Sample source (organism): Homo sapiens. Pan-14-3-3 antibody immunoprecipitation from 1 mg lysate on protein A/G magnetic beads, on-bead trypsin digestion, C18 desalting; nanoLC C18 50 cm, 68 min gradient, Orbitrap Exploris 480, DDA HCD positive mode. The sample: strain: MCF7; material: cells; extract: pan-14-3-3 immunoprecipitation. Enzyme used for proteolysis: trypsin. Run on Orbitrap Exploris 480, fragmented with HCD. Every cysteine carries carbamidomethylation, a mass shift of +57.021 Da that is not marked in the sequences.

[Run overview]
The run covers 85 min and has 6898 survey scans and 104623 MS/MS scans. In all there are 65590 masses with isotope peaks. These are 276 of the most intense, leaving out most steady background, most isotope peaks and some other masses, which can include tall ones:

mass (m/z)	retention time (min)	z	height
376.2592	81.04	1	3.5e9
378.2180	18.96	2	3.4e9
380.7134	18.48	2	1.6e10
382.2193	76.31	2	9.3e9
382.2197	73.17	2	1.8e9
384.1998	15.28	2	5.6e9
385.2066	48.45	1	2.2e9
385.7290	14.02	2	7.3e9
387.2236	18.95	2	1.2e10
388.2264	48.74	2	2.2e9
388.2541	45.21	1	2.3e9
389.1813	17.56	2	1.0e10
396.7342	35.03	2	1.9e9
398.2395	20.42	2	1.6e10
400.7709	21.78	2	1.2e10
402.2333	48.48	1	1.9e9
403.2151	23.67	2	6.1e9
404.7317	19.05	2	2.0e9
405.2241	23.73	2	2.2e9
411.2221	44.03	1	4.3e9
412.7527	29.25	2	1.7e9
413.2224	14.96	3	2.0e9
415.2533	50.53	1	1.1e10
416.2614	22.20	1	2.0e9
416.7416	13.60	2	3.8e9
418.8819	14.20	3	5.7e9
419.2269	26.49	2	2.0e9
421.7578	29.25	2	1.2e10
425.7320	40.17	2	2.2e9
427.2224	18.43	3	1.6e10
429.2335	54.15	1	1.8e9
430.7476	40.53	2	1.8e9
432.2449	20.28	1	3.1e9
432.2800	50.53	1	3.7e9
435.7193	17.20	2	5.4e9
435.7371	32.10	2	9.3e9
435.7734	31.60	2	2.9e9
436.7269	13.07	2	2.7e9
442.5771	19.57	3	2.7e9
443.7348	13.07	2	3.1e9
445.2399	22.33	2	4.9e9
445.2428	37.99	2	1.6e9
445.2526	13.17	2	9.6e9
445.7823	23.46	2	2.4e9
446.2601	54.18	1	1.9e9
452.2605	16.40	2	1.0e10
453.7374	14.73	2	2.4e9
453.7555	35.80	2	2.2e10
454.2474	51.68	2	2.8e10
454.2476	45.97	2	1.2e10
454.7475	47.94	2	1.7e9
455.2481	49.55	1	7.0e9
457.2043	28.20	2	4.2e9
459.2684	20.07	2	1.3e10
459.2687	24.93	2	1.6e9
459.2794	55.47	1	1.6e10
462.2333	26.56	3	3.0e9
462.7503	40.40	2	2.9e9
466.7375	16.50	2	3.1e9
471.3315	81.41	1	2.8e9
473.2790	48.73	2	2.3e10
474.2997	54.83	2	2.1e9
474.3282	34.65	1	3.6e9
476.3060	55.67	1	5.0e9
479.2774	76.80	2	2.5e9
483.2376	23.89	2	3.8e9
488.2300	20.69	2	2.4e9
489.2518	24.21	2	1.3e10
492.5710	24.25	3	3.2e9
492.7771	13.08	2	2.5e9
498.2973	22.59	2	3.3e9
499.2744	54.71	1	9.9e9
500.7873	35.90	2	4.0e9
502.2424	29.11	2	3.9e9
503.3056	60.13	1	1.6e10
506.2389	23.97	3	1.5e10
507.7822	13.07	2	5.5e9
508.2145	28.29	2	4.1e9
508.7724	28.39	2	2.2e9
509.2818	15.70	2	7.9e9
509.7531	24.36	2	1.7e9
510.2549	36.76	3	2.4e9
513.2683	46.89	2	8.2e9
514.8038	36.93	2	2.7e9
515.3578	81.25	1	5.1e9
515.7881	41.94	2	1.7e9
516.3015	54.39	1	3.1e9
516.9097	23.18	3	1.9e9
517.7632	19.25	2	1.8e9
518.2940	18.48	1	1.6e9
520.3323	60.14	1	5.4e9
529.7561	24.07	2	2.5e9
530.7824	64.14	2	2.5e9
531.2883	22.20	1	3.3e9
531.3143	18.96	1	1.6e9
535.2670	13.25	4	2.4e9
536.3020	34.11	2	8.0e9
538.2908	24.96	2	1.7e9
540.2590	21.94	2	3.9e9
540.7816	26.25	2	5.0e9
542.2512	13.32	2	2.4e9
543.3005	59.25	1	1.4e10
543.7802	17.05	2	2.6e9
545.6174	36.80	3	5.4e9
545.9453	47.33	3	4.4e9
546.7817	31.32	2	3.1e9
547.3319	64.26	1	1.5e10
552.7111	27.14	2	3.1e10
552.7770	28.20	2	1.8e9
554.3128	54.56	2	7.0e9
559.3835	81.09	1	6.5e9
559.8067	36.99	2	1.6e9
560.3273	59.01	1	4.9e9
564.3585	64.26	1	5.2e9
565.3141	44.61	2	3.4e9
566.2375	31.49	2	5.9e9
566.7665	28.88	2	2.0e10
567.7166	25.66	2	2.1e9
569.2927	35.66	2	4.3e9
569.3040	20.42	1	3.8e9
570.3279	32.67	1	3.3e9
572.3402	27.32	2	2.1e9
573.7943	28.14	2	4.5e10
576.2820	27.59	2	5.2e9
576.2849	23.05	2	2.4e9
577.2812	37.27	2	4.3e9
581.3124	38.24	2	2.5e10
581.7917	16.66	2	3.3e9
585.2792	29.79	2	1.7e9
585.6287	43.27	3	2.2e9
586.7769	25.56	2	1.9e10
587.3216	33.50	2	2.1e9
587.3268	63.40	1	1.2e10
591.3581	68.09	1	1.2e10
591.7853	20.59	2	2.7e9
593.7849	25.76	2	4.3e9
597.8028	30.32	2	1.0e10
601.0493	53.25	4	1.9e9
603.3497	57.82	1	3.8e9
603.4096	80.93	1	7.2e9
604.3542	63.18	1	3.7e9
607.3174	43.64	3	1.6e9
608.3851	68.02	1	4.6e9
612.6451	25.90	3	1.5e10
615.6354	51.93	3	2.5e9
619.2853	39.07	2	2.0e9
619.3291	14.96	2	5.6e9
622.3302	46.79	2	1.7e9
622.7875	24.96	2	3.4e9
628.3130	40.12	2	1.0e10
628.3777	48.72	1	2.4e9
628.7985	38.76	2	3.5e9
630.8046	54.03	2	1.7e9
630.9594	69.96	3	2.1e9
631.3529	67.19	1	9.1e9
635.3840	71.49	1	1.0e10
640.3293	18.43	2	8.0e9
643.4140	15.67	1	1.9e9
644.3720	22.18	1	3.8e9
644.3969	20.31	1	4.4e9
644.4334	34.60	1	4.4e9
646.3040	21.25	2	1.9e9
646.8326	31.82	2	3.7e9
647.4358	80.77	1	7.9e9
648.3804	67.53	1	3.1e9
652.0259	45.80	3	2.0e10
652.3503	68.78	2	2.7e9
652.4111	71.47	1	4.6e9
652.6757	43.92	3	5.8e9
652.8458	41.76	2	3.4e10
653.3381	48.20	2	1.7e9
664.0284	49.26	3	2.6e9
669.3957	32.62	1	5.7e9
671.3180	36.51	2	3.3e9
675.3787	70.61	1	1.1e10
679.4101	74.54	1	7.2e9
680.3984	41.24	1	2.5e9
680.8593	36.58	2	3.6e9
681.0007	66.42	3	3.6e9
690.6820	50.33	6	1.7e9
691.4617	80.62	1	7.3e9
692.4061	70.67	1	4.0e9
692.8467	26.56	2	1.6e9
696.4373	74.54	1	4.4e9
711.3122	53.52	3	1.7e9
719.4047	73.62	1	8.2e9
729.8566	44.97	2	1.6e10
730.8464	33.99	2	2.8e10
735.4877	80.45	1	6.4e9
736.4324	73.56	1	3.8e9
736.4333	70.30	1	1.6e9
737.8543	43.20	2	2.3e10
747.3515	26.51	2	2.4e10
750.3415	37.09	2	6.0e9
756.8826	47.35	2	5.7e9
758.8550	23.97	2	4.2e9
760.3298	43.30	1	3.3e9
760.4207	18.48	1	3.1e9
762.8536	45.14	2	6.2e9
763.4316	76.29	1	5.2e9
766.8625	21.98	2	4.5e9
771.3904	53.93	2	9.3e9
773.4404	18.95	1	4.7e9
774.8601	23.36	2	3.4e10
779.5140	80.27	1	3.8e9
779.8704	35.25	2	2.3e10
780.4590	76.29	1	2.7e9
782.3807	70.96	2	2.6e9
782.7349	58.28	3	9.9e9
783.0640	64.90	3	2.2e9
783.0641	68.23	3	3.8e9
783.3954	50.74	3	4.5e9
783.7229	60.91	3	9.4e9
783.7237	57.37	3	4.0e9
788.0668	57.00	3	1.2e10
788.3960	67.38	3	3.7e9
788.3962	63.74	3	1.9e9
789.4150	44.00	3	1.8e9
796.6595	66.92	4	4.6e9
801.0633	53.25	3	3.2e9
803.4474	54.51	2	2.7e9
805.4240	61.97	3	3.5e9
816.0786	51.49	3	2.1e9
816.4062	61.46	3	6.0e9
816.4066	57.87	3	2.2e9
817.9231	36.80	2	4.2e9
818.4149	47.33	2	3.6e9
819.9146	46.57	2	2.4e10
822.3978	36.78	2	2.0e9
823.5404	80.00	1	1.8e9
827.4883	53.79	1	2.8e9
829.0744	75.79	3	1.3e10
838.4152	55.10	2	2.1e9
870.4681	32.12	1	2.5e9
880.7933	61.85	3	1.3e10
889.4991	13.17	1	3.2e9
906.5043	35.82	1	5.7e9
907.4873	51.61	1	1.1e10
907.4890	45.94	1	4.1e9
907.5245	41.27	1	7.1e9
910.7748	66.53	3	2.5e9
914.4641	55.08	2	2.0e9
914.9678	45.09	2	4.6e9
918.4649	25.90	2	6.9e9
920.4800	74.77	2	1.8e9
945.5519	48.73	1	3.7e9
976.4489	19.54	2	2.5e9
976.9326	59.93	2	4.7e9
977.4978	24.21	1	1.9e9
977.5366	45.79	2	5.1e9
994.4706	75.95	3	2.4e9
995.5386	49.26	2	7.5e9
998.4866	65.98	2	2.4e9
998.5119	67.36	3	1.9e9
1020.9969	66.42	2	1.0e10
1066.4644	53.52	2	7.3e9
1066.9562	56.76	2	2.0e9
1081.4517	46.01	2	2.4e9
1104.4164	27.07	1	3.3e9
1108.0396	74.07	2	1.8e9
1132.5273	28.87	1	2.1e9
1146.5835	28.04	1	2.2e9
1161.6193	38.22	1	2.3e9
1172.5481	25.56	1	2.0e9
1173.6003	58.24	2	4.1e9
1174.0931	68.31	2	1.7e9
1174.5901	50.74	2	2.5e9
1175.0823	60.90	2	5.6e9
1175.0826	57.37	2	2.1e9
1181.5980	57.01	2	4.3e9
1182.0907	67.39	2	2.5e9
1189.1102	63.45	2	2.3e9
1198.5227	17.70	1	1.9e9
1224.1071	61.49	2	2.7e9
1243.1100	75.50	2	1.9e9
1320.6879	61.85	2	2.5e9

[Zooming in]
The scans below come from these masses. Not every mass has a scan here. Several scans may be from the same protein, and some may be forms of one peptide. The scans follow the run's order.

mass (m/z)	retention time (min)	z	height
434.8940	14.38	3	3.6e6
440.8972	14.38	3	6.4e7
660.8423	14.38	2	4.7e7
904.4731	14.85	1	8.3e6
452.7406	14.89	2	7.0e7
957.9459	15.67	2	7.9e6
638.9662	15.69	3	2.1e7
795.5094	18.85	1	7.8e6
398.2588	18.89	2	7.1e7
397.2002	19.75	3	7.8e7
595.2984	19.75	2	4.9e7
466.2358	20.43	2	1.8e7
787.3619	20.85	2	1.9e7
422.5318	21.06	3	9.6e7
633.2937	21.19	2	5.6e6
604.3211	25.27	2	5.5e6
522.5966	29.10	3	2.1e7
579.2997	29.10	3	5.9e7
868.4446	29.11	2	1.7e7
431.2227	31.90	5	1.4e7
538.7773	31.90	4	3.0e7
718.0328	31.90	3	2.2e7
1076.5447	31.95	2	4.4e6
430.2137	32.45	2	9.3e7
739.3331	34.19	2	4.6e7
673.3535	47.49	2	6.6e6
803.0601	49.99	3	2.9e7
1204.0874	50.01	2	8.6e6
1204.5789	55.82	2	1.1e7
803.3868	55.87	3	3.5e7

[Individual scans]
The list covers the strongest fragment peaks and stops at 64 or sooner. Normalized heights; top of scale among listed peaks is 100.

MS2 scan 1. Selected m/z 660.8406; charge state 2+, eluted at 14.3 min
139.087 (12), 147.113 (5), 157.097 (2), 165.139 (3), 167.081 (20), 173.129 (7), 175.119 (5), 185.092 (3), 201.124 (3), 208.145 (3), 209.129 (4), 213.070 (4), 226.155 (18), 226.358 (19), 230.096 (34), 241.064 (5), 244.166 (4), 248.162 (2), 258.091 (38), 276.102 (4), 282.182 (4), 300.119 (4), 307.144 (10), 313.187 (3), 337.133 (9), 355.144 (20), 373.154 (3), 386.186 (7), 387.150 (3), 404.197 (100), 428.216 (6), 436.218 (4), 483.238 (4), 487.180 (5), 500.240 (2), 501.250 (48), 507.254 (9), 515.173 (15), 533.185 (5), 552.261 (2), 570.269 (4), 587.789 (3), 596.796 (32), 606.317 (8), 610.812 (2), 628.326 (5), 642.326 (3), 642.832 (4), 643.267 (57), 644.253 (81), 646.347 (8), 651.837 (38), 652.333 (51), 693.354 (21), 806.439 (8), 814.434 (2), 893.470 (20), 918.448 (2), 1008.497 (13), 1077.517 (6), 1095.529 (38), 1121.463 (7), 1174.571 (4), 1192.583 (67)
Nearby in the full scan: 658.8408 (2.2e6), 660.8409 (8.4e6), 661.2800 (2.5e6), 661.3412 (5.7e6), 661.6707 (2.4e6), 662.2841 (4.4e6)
What each peak is:
175.119 y1
208.145 b2-18
209.129 b2-17
226.155 b2
300.119 internal PSD
313.187 b3
387.150 internal PSDS
428.216 b4
436.218 y4
500.240 internal PSDSL
507.254 y5
587.789 y12-18^2+
596.796 y12^2+
606.317 y6
628.326 b6
651.837 precursor-18^2+
652.333 precursor-17^2+
693.354 y7
806.439 y8
814.434 b8
893.470 y9
1008.497 y10
1077.517 y11-18
1095.529 y11
1174.571 y12-18
1192.583 y12
Possible sequences: {"KPSDSLSVASSSR": "99%"}

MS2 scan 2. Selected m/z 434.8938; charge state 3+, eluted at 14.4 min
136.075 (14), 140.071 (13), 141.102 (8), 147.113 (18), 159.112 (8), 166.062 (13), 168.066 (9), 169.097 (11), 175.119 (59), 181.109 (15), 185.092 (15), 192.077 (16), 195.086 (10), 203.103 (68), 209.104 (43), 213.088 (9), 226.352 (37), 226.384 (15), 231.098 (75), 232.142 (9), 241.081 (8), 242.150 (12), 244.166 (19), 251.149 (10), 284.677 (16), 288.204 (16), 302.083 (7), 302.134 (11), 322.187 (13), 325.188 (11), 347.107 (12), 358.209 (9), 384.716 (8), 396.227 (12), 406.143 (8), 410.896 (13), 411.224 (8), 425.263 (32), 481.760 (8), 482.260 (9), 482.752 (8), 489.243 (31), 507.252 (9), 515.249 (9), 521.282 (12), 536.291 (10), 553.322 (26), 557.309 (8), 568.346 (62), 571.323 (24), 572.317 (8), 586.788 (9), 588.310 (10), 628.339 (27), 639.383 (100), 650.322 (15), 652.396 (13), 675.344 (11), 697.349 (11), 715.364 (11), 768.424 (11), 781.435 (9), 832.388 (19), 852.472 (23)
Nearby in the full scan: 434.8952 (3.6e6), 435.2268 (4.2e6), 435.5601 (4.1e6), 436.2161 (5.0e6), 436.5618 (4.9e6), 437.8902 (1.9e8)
What each peak is:
175.119 y1
489.243 y5
515.249 b5
588.310 y6
628.339 b6
675.344 y7
697.349 b7-18
715.364 b7
Possible sequences: {"KPSDSLSVASSS[Dehydrated]R": "15%", "KPSDSLSVAS[Dehydrated]SSR": "10%", "KPSDSLSVASS[Dehydrated]SR": "10%", "something else": "65%"}
The site of the modification is ambiguous.

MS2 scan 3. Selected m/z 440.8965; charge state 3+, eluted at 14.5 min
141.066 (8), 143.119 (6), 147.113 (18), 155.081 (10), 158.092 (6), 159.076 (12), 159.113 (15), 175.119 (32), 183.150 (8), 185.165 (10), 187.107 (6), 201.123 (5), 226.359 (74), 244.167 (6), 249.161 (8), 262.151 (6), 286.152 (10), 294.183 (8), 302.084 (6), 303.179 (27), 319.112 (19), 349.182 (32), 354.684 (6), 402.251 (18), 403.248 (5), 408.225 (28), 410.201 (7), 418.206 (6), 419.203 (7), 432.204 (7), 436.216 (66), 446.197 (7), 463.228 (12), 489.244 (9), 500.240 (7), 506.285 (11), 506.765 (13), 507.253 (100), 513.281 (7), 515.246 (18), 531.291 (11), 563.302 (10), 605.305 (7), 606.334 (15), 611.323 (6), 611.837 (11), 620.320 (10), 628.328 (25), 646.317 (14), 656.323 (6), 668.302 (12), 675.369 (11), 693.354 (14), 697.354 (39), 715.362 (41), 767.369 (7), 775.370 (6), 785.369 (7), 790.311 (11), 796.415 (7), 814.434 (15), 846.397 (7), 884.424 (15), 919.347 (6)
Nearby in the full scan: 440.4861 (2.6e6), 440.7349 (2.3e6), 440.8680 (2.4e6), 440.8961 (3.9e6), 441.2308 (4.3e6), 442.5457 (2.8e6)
Same neutral mass as scan 1, in a different charge state and at about the same time. Recurring here: scan 1's b6, b8, y1, y4, y5 and y7.
What each peak is:
141.066 internal AS-18
158.092 y1-17
159.076 internal AS
159.113 internal SV-28
175.119 y1
187.107 internal SV
201.123 internal SL
262.151 y2
349.182 y3
410.201 b4-18
418.206 y4-18
436.216 y4
489.244 y5-18
507.253 y5
515.246 b5
628.328 b6
693.354 y7
697.354 b7-18
715.362 b7
796.415 b8-18
814.434 b8
Possible sequences: {"KPSDSLSVASSSR": "99%"}

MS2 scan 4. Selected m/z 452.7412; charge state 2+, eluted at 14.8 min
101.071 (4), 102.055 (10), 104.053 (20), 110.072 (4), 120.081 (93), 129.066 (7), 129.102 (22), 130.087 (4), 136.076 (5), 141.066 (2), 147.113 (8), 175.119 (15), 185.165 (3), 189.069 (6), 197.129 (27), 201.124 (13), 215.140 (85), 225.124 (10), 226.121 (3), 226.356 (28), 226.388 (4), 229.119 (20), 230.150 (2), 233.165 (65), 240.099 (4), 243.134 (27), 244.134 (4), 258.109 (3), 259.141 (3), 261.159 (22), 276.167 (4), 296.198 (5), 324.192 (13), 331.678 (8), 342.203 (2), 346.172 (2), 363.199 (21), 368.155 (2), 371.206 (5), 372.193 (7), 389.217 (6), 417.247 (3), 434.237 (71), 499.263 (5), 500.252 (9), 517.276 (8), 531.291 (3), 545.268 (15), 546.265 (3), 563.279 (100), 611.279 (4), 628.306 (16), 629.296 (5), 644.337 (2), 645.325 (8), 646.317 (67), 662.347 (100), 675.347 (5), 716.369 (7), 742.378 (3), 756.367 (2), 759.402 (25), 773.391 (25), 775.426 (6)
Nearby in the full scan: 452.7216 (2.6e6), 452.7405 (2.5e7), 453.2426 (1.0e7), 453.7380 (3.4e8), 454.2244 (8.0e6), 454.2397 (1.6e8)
What each peak is:
102.055 a1
175.119 y1
201.124 internal VE-28
215.140 a2
225.124 b2-18
229.119 internal VE
243.134 b2
259.141 y2-17
276.167 y2
324.192 b3-18
331.678 y6^2+
342.203 b3
346.172 y3-17
363.199 y3
434.237 y4
545.268 y5-18
563.279 y5
644.337 y6-18
645.325 y6-17
662.347 y6
775.426 y7
Possible sequences: {"EIVEASTR": "99%"}

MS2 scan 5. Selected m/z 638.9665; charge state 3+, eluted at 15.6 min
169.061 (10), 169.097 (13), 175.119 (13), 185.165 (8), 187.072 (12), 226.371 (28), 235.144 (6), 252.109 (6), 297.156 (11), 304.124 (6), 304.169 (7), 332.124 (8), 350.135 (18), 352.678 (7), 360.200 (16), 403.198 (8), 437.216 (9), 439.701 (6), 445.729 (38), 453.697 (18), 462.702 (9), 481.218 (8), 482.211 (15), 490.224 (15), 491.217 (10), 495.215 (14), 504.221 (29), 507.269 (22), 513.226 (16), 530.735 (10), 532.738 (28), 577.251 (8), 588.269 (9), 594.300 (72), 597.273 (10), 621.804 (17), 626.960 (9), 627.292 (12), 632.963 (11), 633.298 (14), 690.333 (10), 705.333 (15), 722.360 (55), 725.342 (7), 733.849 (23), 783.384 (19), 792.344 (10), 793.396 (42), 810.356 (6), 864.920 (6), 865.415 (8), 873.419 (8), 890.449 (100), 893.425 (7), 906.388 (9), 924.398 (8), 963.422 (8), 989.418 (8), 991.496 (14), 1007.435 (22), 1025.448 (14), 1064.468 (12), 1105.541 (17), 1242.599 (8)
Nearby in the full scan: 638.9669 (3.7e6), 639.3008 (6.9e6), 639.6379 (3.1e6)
What each peak is:
169.061 b2-18
169.097 internal PA
175.119 y1
187.072 b2
252.109 internal HN
297.156 internal PAQ
332.124 b3-18
350.135 b3
352.678 y6-18^2+
360.200 y3
437.216 y8-17^2+
445.729 y8^2+
453.697 b8-18^2+
462.702 b8^2+
504.221 b9-18^2+
507.269 y4
513.226 b9^2+
588.269 b11-18^2+
594.300 y5
597.273 b11^2+
621.804 y11^2+
632.963 precursor-18^3+
633.298 precursor-17^3+
690.333 y12^2+
705.333 y6-17
722.360 y6
725.342 y13-17^2+
733.849 y13^2+
783.384 y14^2+
792.344 b7-18
793.396 y7
810.356 b7
864.920 y15^2+
865.415 y15^2+ isotope
873.419 y8-17
890.449 y8
893.425 y16^2+
906.388 b8-18
924.398 b8
991.496 y9
1007.435 b9-18
1025.448 b9
1105.541 y10
1242.599 y11
Possible sequences: {"EGYVSHHNTPAQSFANR": "99%"}

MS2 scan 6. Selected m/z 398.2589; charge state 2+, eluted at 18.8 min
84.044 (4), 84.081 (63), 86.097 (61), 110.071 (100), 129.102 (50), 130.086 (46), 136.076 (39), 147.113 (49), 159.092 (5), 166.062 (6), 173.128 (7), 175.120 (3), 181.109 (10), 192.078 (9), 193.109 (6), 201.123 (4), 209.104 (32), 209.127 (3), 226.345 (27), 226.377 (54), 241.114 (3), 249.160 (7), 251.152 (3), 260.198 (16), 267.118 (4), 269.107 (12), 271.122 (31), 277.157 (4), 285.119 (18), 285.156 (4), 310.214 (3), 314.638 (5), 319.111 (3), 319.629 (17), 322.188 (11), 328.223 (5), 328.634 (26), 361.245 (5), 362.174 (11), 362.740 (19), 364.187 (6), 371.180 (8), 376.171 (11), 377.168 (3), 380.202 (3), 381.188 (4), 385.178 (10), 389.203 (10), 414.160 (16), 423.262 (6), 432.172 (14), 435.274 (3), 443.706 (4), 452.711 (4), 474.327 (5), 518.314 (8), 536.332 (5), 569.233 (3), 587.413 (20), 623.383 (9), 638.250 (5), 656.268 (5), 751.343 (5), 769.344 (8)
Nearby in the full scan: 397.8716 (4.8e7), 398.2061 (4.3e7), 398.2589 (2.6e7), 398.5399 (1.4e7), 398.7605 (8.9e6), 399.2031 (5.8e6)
What each peak is:
84.081 imm. K-17
86.097 imm. L/I
110.071 imm. H
129.102 y1-18
130.086 y1-17
147.113 y1
181.109 a2
209.104 b2
251.152 internal HL
260.198 y2
310.214 internal LLT-18
322.188 b3
328.223 internal LLT
361.245 y3
362.740 y6^2+
435.274 b4
474.327 y4
518.314 b5-18
587.413 y5
Possible sequences: {"AHLLTIK": "99%"}

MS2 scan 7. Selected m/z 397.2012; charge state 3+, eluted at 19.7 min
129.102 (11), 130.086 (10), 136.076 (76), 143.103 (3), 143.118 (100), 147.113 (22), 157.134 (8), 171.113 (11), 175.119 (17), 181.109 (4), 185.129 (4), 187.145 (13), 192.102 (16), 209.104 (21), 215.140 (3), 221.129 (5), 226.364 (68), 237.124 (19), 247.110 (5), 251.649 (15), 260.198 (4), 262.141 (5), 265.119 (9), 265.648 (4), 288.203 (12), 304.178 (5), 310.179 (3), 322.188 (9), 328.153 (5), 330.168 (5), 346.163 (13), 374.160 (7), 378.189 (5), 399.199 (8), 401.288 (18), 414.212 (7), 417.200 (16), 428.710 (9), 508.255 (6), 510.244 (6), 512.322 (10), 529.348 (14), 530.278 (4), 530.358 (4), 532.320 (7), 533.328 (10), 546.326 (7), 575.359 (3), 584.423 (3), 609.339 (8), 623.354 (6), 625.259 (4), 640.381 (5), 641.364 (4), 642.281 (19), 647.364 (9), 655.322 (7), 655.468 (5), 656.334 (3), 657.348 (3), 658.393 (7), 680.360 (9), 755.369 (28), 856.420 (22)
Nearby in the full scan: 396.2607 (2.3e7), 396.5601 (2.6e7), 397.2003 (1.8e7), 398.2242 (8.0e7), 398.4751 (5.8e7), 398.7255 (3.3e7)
What each peak is:
129.102 y1-18
130.086 y1-17
136.076 imm. Y
143.118 a2
147.113 y1
171.113 b2
187.145 internal TL-28
215.140 internal TL
237.124 internal YT-28
247.110 internal YT-18
262.141 y2
265.119 internal YT
378.189 y6^2+
399.199 y3
428.710 y7^2+
510.244 y8^2+
625.259 y5-17
642.281 y5
755.369 y6
856.420 y7
Possible sequences: {"GIYTLNEHDK": "99%"}
Probably mixed in: AHHALEQLIR/3 at m/z 396.56, with y1 175.119, b2 209.104, y2 288.203, b3 346.163, y3 401.288, b4 417.200, y4 529.348, y5 658.393

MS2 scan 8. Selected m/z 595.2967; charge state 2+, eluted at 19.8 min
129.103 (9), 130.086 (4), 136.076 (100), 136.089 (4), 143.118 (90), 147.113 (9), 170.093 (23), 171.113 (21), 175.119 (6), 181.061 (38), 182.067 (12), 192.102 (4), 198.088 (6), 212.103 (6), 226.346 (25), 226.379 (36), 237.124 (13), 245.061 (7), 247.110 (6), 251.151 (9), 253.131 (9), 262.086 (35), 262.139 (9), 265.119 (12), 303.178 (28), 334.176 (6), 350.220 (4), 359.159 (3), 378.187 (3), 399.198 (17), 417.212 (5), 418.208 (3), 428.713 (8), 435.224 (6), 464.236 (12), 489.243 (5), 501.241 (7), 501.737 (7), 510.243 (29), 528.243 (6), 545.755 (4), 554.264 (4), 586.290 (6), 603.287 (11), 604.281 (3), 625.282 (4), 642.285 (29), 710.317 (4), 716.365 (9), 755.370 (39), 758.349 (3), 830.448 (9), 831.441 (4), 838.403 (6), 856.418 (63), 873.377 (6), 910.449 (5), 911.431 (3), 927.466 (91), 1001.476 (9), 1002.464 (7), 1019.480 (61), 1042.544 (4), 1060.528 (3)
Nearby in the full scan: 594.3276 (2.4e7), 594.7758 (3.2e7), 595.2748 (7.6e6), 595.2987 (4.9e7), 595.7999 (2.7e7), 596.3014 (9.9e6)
The same neutral mass as scan 7, in a different charge state and at about the same time. Recurring here: scan 7's y2, y3, y5, y6, y6^2+, y7, y7^2+ and y8^2+.
What each peak is:
129.103 y1-18
130.086 y1-17
136.076 imm. Y
143.118 a2
147.113 y1
171.113 b2
237.124 internal YT-28
262.139 y2
265.119 internal YT
334.176 b3
378.187 y6^2+
399.198 y3
417.212 b4-18
428.713 y7^2+
435.224 b4
501.241 y8-18^2+
510.243 y8^2+
528.243 y4
586.290 precursor-18^2+
642.285 y5
755.370 y6
838.403 y7-18
856.418 y7
910.449 b8-18
911.431 b8-17
1001.476 y8-18
1019.480 y8
Possible sequences: {"GIYTLNEHDK": "99%"}

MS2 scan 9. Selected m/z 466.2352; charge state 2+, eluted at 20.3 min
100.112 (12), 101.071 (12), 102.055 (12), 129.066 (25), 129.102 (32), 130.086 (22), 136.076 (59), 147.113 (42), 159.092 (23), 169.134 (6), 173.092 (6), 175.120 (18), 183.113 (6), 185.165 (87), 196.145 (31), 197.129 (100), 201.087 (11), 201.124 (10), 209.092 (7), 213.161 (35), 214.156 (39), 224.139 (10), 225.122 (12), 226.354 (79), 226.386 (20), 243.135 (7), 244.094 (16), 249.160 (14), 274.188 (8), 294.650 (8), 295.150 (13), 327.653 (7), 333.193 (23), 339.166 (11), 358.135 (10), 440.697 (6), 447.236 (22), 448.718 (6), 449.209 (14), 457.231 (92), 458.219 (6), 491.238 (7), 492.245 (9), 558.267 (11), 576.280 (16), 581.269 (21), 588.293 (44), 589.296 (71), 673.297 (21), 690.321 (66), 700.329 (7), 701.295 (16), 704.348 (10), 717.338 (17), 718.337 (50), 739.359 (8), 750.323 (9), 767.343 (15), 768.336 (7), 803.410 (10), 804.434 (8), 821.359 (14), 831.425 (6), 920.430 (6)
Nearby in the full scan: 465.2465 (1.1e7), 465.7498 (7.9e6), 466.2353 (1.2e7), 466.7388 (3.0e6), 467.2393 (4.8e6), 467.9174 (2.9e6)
What each peak is:
101.071 a1
102.055 imm. E
129.102 y1-18
130.086 y1-17
147.113 y1
159.092 imm. W
214.156 a2
224.139 b2-18
225.122 b2-17
333.193 y2
339.166 b3-17
358.135 internal NEN
447.236 y3
457.231 precursor-18^2+
558.267 y4-18
576.280 y4
581.269 b5-18
673.297 y5-17
690.321 y5
767.343 b6-18
768.336 b6-17
803.410 y6
Possible sequences: {"QINENWK": "99%"}

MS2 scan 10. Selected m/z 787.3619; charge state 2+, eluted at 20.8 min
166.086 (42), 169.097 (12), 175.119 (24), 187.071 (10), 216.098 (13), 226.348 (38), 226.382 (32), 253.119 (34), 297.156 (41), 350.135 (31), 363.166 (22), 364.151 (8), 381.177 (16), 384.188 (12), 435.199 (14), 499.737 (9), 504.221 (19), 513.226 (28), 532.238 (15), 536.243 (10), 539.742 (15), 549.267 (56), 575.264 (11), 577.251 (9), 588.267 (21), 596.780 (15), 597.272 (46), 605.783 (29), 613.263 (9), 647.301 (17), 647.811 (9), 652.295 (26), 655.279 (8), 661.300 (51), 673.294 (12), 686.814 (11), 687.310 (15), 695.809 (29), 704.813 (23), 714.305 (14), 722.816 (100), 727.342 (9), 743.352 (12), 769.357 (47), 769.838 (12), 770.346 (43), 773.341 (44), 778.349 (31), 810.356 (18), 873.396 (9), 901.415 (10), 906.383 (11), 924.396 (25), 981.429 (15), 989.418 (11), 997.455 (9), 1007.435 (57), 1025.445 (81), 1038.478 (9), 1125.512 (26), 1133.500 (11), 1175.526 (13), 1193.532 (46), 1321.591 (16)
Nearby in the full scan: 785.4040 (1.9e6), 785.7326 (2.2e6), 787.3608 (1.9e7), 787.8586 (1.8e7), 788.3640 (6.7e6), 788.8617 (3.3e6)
Against scan 5, the neutral mass is about 341.17 Da lighter. Shared peaks include that scan's b2, b3, b7, b8, b9, b9^2+ and b11^2+. Shifted by that mass: scan 5's y11 to 901.415 (y8 here).
What each peak is:
166.086 y1
169.097 internal PA
187.071 b2
216.098 internal NT
253.119 y2
297.156 internal PAQ
350.135 b3
363.166 y3-18
364.151 y3-17
381.177 y3
384.188 internal NTPA
504.221 b9-18^2+
513.226 b9^2+
532.238 y5-17
549.267 y5
588.267 b11-18^2+
597.272 b11^2+
652.295 b12-18^2+
655.279 b6-18
661.300 b12^2+
673.294 b6
695.809 b13-18^2+
704.813 b13^2+
778.349 precursor-18^2+
810.356 b7
901.415 y8
906.383 b8-18
924.396 b8
997.455 a9
1007.435 b9-18
1025.445 b9
1038.478 y9
1125.512 y10
1175.526 b11-18
1193.532 b11
1321.591 b12
Possible sequences: {"EGYVSHHNTPAQSF": "90%"}

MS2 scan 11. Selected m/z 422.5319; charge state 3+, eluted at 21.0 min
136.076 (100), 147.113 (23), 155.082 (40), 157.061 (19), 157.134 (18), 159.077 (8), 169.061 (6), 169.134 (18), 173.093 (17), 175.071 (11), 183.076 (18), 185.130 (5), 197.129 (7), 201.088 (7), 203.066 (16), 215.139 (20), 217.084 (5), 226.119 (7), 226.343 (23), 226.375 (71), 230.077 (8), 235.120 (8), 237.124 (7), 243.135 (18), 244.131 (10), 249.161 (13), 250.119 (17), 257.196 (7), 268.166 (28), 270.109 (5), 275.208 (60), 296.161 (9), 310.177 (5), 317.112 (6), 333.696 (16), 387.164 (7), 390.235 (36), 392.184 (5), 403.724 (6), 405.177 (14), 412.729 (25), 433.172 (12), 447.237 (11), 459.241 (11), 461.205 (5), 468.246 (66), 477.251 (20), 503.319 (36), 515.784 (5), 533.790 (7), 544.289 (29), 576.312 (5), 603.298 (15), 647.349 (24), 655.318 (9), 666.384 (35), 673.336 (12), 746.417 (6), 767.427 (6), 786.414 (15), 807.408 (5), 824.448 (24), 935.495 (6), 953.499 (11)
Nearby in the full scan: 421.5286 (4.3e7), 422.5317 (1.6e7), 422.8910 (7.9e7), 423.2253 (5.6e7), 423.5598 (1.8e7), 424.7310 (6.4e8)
What each peak is:
136.076 imm. Y
147.113 y1
175.071 a2
203.066 b2
310.177 y2
317.112 b3
447.237 y3
544.289 y4
655.318 y5-18
673.336 y5
786.414 y6
Possible sequences: {"SDNYIEPHYK": "99%"}
Probably mixed in: EAIEGTYIDKK/3 at m/z 422.89, with b2 201.088, y2 275.208, y3 390.235, y4 503.319, y5 666.384, y6 767.427, y7 824.448, y8 953.499

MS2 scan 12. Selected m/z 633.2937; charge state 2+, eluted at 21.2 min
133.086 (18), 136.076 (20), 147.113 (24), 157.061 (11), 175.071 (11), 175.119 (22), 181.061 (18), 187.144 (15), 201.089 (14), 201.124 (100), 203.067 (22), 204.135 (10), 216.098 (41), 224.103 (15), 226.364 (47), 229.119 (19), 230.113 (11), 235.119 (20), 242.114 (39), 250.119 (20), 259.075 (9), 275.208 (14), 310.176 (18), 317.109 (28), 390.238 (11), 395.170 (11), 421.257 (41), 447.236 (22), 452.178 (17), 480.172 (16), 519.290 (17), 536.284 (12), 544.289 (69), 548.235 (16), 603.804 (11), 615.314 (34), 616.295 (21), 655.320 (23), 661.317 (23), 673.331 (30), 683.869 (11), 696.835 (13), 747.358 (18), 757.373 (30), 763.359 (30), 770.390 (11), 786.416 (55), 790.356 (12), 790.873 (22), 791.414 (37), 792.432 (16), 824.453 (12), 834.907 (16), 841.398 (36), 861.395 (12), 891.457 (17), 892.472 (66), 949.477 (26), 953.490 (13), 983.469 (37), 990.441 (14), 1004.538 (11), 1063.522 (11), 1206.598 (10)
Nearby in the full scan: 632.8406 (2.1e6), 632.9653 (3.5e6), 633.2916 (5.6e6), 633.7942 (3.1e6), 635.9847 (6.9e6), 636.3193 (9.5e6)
Same neutral mass as scan 11, in a different charge state and at about the same time. Recurring here: scan 11's b2, b3, y1, y2, y3, y4, y5 and y6.
What each peak is:
136.076 imm. Y
147.113 y1
175.071 a2
203.067 b2
310.176 y2
317.109 b3
447.236 y3
452.178 a4
480.172 b4
544.289 y4
655.320 y5-18
673.331 y5
786.416 y6
949.477 y7
1063.522 y8
Possible sequences: {"SDNYIEPHYK": "99%"}
Probably mixed in: SQTSTADSDLKEDGISSR/3 at m/z 632.96, with y1 175.119, b2 216.098, y5 519.290, y7 763.359, y8 891.457, y9 1004.538, y11 1206.598

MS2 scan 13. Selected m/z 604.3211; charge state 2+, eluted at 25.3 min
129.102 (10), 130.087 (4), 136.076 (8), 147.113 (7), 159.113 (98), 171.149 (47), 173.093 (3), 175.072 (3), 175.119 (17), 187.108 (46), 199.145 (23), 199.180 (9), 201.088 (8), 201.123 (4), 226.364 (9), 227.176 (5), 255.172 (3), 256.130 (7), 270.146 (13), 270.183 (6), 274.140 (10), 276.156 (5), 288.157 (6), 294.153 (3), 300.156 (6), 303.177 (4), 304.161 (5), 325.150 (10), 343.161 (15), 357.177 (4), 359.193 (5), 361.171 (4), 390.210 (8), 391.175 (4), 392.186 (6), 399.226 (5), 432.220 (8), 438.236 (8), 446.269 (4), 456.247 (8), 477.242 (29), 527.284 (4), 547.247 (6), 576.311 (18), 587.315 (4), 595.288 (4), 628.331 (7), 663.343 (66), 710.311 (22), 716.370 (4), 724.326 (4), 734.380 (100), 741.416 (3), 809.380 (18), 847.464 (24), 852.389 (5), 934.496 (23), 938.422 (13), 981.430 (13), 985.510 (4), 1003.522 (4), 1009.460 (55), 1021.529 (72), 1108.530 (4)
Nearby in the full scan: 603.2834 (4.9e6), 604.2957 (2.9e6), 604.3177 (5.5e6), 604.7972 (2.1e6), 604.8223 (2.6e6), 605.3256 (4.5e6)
What each peak is:
159.113 a2
175.072 internal SS
175.119 y1
187.108 b2
201.123 internal SL
256.130 b3-18
270.146 internal SSL-18
274.140 b3
288.157 internal SSL
303.177 y2
343.161 b4-18
359.193 internal SSLA
361.171 b4
390.210 y3
456.247 b5-18
477.242 y4
527.284 b6-18
576.311 y5
663.343 y6
716.370 y7-18
734.380 y7
847.464 y8
934.496 y9
1003.522 y10-18
1021.529 y10
Possible sequences: {"SVSSLASVSSQR": "99%"}

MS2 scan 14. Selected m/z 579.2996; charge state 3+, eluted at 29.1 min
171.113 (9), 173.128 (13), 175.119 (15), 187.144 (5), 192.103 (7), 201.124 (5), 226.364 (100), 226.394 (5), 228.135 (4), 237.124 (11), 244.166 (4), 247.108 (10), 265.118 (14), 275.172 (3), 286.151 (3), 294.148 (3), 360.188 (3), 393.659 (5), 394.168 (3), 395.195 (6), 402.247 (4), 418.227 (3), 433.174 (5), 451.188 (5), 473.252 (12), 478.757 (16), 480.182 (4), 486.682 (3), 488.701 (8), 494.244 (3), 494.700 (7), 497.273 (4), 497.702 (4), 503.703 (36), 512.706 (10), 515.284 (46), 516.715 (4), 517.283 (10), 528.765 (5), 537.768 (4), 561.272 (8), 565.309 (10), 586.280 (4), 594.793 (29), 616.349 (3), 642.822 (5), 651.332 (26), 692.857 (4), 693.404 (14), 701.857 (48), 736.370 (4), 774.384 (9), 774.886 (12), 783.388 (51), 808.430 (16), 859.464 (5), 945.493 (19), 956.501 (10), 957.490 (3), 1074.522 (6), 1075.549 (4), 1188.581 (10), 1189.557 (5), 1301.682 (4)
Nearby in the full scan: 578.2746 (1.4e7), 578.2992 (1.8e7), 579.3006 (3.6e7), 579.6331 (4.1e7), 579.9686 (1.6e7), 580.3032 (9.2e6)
Against scan 7, the neutral mass is about 546.30 Da heavier. Recurring here: that scan's b2. Moved by the same mass, divided by the ion's charge: scan 7's y1 to 693.404 (y5 here), y2 to 808.430 (y6 here), y3 to 945.493 (y7 here), y5 to 1188.581 (y9 here), y6^2+ to 651.332 (y10^2+ here).
What each peak is:
171.113 b2
175.119 y1
228.135 internal LN
237.124 internal YT-28
247.108 internal YT-18
265.118 internal YT
402.247 y3
473.252 y7^2+
528.765 y8-18^2+
537.768 y8^2+
565.309 y4
586.280 b10^2+
594.793 y9^2+
642.822 y10-17^2+
651.332 y10^2+
692.857 y11-18^2+
693.404 y5
701.857 y11^2+
774.384 y12-18^2+
774.886 y12-17^2+
783.388 y12^2+
808.430 y6
945.493 y7
1074.522 y8
1188.581 y9
Possible sequences: {"GIYTLNEHDKYNIR": "99%"}

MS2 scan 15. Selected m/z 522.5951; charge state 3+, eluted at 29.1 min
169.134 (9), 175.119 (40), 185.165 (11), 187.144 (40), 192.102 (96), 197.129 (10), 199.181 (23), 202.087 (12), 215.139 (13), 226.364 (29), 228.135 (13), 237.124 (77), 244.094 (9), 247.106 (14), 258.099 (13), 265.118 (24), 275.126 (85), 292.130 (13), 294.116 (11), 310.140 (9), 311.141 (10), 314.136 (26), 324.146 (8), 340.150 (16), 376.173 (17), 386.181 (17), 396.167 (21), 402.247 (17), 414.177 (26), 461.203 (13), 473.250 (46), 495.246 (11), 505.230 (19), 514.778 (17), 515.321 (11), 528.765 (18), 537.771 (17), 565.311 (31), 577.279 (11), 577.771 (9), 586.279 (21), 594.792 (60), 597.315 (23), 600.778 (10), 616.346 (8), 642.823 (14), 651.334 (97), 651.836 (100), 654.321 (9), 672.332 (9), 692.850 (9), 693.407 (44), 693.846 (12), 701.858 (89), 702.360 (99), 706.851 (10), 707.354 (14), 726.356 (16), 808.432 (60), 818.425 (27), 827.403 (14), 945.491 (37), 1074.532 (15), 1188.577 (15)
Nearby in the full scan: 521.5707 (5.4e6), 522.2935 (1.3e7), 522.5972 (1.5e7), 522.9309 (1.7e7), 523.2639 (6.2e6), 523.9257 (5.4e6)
Against scan 14, this peptide measures about 170.11 Da lighter. The two peak together, so the shorter may have broken off the longer in the ion source. The peaks in common include that scan's y7, y7^2+, y8, y8^2+, y9, y9^2+, y10^2+ and y11^2+.
What each peak is:
175.119 y1
187.144 internal TL-28
197.129 internal TL-18
215.139 internal TL
228.135 internal LN
237.124 a2
244.094 internal NE
247.106 b2-18
265.118 b2
402.247 y3
473.250 y7^2+
528.765 y8-18^2+
537.771 y8^2+
565.311 y4
586.279 y9-17^2+
594.792 y9^2+
642.823 y10-17^2+
651.334 y10^2+
651.836 y10^2+ isotope
692.850 y11-18^2+
693.407 y5
701.858 y11^2+
702.360 y11^2+ isotope
808.432 y6
945.491 y7
1074.532 y8
1188.577 y9
Possible sequences: {"YTLNEHDKYNIR": "99%"}

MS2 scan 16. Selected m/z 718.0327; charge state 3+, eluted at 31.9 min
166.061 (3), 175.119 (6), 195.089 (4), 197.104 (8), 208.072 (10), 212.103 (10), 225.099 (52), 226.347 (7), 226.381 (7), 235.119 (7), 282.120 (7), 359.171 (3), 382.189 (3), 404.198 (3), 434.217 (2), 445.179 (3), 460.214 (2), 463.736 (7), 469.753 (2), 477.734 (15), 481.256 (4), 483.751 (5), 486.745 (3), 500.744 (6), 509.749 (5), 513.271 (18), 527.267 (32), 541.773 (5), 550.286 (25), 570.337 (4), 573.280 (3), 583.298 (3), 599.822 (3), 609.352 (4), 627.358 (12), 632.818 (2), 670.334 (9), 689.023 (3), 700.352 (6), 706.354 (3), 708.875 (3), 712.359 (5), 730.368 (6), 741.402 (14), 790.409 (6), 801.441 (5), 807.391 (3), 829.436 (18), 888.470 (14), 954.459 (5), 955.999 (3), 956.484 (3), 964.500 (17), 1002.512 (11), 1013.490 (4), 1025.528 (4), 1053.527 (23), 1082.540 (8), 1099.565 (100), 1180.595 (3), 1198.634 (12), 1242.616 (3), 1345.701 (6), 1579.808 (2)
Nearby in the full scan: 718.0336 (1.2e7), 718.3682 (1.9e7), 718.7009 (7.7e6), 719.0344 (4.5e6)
What each peak is:
175.119 y1
195.089 internal HG
197.104 a2
212.103 internal PN
225.099 b2
235.119 internal PH
282.120 b3
359.171 internal PNF
382.189 internal PHF
404.198 b7^2+
445.179 b4
477.734 b8^2+
481.256 internal PHFV
527.267 b9^2+
541.773 y10-17^2+
550.286 y10^2+
570.337 y5
573.280 b5
599.822 y11^2+
627.358 y6
632.818 b11^2+
670.334 b6
689.023 y18^3+
706.354 b12^2+
712.359 precursor-17^3+
741.402 y7
790.409 y14^2+
807.391 b7
888.470 y8
954.459 b8
964.500 y17^2+
1002.512 y9
1025.528 a9
1053.527 b9
1082.540 y10-17
1099.565 y10
1198.634 y11
1345.701 y12
1579.808 y14
Possible sequences: {"SHGYKPHFVPNFNGPNAIR": "99%"}

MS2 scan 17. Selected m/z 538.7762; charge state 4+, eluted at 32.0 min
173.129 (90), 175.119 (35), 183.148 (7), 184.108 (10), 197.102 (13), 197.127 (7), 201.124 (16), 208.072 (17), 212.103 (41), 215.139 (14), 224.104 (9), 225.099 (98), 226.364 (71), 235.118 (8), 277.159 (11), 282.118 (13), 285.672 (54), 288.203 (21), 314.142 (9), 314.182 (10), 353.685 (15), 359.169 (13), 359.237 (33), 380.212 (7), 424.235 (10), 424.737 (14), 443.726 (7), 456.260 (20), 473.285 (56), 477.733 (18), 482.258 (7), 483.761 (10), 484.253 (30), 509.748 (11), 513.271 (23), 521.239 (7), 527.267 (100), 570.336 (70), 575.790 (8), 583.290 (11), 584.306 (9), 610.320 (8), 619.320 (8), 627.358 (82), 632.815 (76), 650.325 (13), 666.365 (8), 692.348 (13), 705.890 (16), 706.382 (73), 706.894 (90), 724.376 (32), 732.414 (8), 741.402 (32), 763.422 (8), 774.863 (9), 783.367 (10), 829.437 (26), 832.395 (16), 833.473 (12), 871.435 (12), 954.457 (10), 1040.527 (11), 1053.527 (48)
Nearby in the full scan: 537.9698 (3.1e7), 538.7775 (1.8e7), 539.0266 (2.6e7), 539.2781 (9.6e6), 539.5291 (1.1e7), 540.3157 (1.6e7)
Same neutral mass as scan 16, at another charge and at about the same time. Recurring here: that scan's b8^2+, b9, b9^2+, b11^2+, y1, y5, y6 and y7.
What each peak is:
175.119 y1
184.108 internal PN-28
197.102 a2
197.127 internal VP
212.103 internal PN
225.099 b2
235.118 internal PH
277.159 y5-17^2+
282.118 b3
285.672 y5^2+
288.203 y2
314.182 y6^2+
359.169 internal PNF
359.237 y3
456.260 y4-17
473.285 y4
477.733 b8^2+
527.267 b9^2+
570.336 y5
575.790 b10^2+
627.358 y6
632.815 b11^2+
692.348 internal PHFVPN
724.376 y7-17
741.402 y7
783.367 b14-17^2+
871.435 y8-17
954.457 b8
1053.527 b9
Possible sequences: {"SHGYKPHFVPNFNGPNAIR": "99%"}

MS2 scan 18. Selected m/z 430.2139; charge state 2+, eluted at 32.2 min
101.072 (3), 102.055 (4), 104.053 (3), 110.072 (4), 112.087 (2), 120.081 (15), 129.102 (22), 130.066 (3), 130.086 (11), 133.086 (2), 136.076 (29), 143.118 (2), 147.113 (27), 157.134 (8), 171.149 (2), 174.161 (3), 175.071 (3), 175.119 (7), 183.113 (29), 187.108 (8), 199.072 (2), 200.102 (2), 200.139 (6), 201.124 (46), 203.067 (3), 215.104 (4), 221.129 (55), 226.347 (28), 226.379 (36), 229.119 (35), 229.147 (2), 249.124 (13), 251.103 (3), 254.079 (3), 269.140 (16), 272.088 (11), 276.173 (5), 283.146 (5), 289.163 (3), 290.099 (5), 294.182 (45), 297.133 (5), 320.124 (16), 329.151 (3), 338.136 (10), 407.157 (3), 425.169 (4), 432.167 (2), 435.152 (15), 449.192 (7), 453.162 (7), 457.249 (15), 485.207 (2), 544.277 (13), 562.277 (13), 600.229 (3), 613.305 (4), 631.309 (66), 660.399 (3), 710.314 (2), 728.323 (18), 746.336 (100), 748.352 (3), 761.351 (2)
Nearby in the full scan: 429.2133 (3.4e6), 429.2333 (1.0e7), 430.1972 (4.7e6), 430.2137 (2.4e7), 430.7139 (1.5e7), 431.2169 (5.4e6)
What each peak is:
120.081 imm. F
129.102 y1-18
130.086 y1-17
136.076 imm. Y
147.113 y1
175.071 internal SS
201.124 a2
203.067 internal DS
229.119 b2
251.103 internal SY
272.088 internal DSS-18
276.173 y2-18
290.099 internal DSS
294.182 y2
320.124 internal SSY-18
338.136 internal SSY
453.162 internal DSSY
457.249 y3
485.207 internal SSYF
544.277 y4
613.305 y5-18
631.309 y5
728.323 y6-18
746.336 y6
Possible sequences: {"LDSSYFK": "99%"}

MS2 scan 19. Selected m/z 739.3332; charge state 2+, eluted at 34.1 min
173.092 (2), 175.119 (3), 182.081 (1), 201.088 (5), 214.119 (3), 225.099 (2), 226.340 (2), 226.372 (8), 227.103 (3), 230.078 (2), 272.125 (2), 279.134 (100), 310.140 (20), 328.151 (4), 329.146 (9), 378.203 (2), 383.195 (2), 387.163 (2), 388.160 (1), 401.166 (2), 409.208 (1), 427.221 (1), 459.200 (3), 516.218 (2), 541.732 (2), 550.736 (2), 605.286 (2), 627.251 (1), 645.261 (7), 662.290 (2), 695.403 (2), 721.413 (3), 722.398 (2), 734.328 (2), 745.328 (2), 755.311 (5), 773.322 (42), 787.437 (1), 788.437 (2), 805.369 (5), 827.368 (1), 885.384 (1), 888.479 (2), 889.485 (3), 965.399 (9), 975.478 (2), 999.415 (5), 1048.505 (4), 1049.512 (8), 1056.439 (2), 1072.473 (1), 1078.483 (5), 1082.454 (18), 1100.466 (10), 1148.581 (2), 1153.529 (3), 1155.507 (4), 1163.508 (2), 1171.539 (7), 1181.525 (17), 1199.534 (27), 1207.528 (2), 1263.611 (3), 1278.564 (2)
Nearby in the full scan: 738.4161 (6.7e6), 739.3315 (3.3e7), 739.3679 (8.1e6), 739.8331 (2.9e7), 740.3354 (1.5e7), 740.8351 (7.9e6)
What each peak is:
182.081 y1
225.099 b2
227.103 internal PE
279.134 y2
310.140 internal PET-18
328.151 internal PET
378.203 y3
387.163 b7^2+
388.160 b3
427.221 internal PETV
459.200 b4
516.218 b5
541.732 b10-18^2+
550.736 b10^2+
627.251 b6-18
645.261 b6
745.328 a7
755.311 b7-18
773.322 b7
999.415 b9
1072.473 a10
1082.454 b10-18
1100.466 b10
1171.539 a11
1181.525 b11-18
1199.534 b11
1278.564 b12-18
Possible sequences: {"HSYAGEQPETVPY": "99%"}

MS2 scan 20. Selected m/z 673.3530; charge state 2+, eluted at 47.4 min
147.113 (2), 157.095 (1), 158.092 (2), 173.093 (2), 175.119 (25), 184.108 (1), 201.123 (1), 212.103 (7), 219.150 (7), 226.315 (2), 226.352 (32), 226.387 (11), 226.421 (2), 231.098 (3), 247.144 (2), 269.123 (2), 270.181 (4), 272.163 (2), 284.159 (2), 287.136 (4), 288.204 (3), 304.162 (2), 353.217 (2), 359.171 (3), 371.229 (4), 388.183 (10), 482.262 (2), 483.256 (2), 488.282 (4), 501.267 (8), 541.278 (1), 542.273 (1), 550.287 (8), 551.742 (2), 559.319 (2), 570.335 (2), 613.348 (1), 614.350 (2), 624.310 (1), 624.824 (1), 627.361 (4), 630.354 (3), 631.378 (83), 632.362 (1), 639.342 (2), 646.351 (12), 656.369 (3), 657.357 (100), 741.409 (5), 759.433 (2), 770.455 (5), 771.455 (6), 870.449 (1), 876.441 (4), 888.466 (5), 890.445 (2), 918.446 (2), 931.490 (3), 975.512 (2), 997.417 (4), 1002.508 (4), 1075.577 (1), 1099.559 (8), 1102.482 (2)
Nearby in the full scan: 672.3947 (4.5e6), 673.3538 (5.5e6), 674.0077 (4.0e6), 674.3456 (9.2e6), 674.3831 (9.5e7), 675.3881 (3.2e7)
Compared with scan 17, the neutral mass is about 806.38 Da lighter. Recurring here: that scan's y1, y2, y5, y6 and y7. Shifted by that mass: that scan's b9 to 247.144 (b2 here).
What each peak is:
158.092 y1-17
175.119 y1
219.150 a2
247.144 b2
288.204 y2
550.287 y10^2+
570.335 y5
627.361 y6
741.409 y7
888.466 y8
1002.508 y9
1099.559 y10
Possible sequences: {"FVPNFNGPNAIR": "99%"}

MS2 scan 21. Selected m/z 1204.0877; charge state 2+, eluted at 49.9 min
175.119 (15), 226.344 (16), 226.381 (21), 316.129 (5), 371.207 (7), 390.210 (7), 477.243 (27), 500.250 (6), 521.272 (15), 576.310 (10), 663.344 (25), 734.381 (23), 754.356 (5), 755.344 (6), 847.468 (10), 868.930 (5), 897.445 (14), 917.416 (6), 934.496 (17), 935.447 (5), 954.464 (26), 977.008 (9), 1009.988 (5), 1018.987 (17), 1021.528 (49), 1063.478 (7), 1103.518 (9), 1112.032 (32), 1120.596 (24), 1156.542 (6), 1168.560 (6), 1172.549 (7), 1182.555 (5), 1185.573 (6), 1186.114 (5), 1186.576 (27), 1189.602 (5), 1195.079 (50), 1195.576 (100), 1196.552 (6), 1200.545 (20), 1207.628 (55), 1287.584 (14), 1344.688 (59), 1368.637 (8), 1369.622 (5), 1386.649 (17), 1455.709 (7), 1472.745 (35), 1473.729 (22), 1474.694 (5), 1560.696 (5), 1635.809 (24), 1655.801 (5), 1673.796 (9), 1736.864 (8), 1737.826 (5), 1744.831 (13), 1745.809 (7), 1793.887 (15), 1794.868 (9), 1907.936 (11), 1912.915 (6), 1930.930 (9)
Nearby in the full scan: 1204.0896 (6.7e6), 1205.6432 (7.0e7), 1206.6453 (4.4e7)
Against scan 13, this peptide measures about 1199.53 Da heavier. Shared peaks include that scan's y3, y4, y5, y6, y7, y8, y9 and y10. Shifted by that mass: scan 13's b2 to 1386.649 (b12 here), b4 to 1560.696 (b14 here).
What each peak is:
175.119 y1
316.129 internal WE
371.207 b3
390.210 y3
477.243 y4
500.250 b4
576.310 y5
663.344 y6
734.381 y7
754.356 b7-18
755.344 b7-17
847.468 y8
868.930 y16^2+
897.445 y17^2+
917.416 b8-18
934.496 y9
954.464 y18^2+
1009.988 y19-18^2+
1018.987 y19^2+
1021.528 y10
1063.478 b9
1103.518 y20-17^2+
1112.032 y20^2+
1120.596 y11
1168.560 y21^2+
1172.549 a10
1195.079 precursor-18^2+
1195.576 precursor-17^2+
1200.545 b10
1207.628 y12
1287.584 b11
1344.688 y13
1368.637 b12-18
1369.622 b12-17
1386.649 b12
1455.709 y14-17
1472.745 y14
1560.696 b14
1635.809 y15
1673.796 b15
1736.864 y16
1744.831 b16
1793.887 y17
1907.936 y18
1912.915 b18-18
1930.930 b18
Possible sequences: {"ALWENGTYQHSVSSLASVSSQR": "99%"}

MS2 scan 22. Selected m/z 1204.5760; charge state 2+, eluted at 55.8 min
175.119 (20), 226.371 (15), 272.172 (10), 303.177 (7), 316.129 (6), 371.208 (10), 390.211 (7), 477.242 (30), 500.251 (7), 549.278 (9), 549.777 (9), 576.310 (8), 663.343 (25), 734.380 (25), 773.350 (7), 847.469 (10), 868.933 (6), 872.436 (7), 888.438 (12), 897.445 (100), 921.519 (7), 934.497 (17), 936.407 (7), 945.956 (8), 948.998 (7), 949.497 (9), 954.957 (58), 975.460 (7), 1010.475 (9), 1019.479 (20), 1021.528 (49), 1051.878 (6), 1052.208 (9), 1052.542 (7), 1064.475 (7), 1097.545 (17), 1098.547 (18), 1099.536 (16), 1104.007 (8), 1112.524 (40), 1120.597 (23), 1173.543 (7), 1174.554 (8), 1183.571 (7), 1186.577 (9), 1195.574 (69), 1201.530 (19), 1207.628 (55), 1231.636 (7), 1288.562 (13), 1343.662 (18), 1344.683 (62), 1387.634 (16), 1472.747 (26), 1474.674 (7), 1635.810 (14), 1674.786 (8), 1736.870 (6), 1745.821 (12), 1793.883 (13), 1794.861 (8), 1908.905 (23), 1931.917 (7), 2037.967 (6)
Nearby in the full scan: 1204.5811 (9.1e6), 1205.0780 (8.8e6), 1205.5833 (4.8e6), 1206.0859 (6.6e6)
Relative to scan 21, the neutral mass is about 0.98 Da heavier. Shared peaks include that scan's y12, y13, y14, y15, y16, y16^2+, y17 and y17^2+. Shifted by that mass: that scan's b9 to 1064.475, b10 to 1201.530, b11 to 1288.562, b12 to 1387.634, b15 to 1674.786.
What each peak is:
175.119 y1
303.177 y2
316.129 internal WE
371.208 b3
390.211 y3
477.242 y4
500.251 b4
576.310 y5
663.343 y6
734.380 y7
773.350 b7
847.469 y8
868.933 y16^2+
888.438 y17-18^2+
897.445 y17^2+
934.497 y9
936.407 b8
945.956 y18-18^2+
954.957 y18^2+
1010.475 y19-18^2+
1019.479 y19^2+
1021.528 y10
1064.475 b9
1104.007 y20-17^2+
1112.524 y20^2+
1120.597 y11
1195.574 precursor-18^2+
1201.530 b10
1207.628 y12
1288.562 b11
1344.683 y13
1387.634 b12
1472.747 y14
1474.674 b13
1635.810 y15
1674.786 b15
1736.870 y16
1745.821 b16
1793.883 y17
1908.905 y18
1931.917 b18
2037.967 y19
Possible sequences: {"ALWEN[Deamidated]GTYQHSVSSLASVSSQR": "99%"}

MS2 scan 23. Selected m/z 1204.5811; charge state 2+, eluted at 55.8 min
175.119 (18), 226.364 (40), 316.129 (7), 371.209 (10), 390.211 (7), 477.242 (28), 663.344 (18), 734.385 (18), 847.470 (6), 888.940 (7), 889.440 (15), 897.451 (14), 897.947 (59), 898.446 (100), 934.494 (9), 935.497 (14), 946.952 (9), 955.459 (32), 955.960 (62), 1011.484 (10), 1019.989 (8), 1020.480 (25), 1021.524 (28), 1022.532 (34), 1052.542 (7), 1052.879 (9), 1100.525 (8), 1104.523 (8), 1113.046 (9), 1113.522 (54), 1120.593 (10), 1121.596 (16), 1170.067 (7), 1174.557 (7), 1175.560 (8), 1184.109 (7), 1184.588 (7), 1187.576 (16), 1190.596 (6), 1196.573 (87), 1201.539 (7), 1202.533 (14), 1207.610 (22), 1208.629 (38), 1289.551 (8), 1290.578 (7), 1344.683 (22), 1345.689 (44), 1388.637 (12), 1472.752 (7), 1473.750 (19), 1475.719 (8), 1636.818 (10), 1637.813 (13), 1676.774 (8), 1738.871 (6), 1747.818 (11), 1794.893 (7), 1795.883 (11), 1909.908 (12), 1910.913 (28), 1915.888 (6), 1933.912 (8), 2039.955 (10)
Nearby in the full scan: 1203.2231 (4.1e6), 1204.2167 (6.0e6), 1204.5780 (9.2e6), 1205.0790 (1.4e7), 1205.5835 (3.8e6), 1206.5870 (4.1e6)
The same precursor as scan 22 and at about the same time. The peaks in common include that scan's y8, y9, y10, y11, y12, y13, y14 and y17^2+.
What each peak is:
175.119 y1
371.209 b3
390.211 y3
477.242 y4
663.344 y6
734.385 y7
847.470 y8
888.940 y17-17^2+
897.451 y17^2+
934.494 y9
1021.524 y10
1022.532 y10 isotope
1120.593 y11
1190.596 y12-17
1201.539 b10
1207.610 y12
1344.683 y13
1472.752 y14
Possible sequences: {"ALWEN[Deamidated]GTYQHSVSSLASVSSQR": "80%", "ALWENGTYQ[Deamidated]HSVSSLASVSSQR": "10%"}
The site of the modification is ambiguous.

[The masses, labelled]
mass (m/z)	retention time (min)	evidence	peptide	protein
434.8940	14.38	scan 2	KPSDSLSVASSS[Dehydrated]R (only a guess)	FAM83B, if the peptide is right
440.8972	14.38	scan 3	KPSDSLSVASSSR	FAM83B
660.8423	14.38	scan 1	KPSDSLSVASSSR	FAM83B
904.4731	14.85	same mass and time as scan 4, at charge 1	EIVEASTR	FAM83B
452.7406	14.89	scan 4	EIVEASTR	FAM83B
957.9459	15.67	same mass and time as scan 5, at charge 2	EGYVSHHNTPAQSFANR	FAM83B
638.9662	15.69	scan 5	EGYVSHHNTPAQSFANR	FAM83B
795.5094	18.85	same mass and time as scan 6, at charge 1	AHLLTIK	FAM83B
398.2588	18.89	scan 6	AHLLTIK	FAM83B
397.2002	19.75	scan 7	GIYTLNEHDK	FAM83B
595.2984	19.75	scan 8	GIYTLNEHDK	FAM83B
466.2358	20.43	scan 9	QINENWK	FAM83B
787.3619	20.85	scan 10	EGYVSHHNTPAQSF	FAM83B
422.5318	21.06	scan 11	SDNYIEPHYK	FAM83B
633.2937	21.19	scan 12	SDNYIEPHYK	FAM83B
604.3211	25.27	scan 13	SVSSLASVSSQR	FAM83B
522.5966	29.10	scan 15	YTLNEHDKYNIR	FAM83B
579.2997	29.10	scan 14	GIYTLNEHDKYNIR	FAM83B
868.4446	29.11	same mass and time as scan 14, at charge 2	GIYTLNEHDKYNIR	FAM83B
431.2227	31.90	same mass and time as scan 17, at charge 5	SHGYKPHFVPNFNGPNAIR	FAM83B
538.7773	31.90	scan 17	SHGYKPHFVPNFNGPNAIR	FAM83B
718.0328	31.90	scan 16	SHGYKPHFVPNFNGPNAIR	FAM83B
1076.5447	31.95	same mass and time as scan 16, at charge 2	SHGYKPHFVPNFNGPNAIR	FAM83B
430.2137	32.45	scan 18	LDSSYFK	FAM83B
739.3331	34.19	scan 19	HSYAGEQPETVPY	FAM83B
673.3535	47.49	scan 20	FVPNFNGPNAIR	FAM83B
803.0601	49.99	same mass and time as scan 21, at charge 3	ALWENGTYQHSVSSLASVSSQR	FAM83B
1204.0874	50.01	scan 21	ALWENGTYQHSVSSLASVSSQR	FAM83B
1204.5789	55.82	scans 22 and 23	ALWEN[Deamidated]GTYQHSVSSLASVSSQR	FAM83B
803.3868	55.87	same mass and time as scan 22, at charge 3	ALWEN[Deamidated]GTYQHSVSSLASVSSQR	FAM83B

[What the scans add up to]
- Scans 1, 3, 4, 5, 6, 7, 8, 9, 10, 11, 12, 13, 14, 15, 16, 17, 18, 19, 20, 21, 22 and 23: 16 peptides of Protein FAM83B (FAM83B, Q5T0W9). These scans cover residues 16-25, 130-136, 165-172, 299-320, 332-338, 341-373, 379-385, 387-399 and 418-447 of its 1011 residues. Scan 2 may belong here too.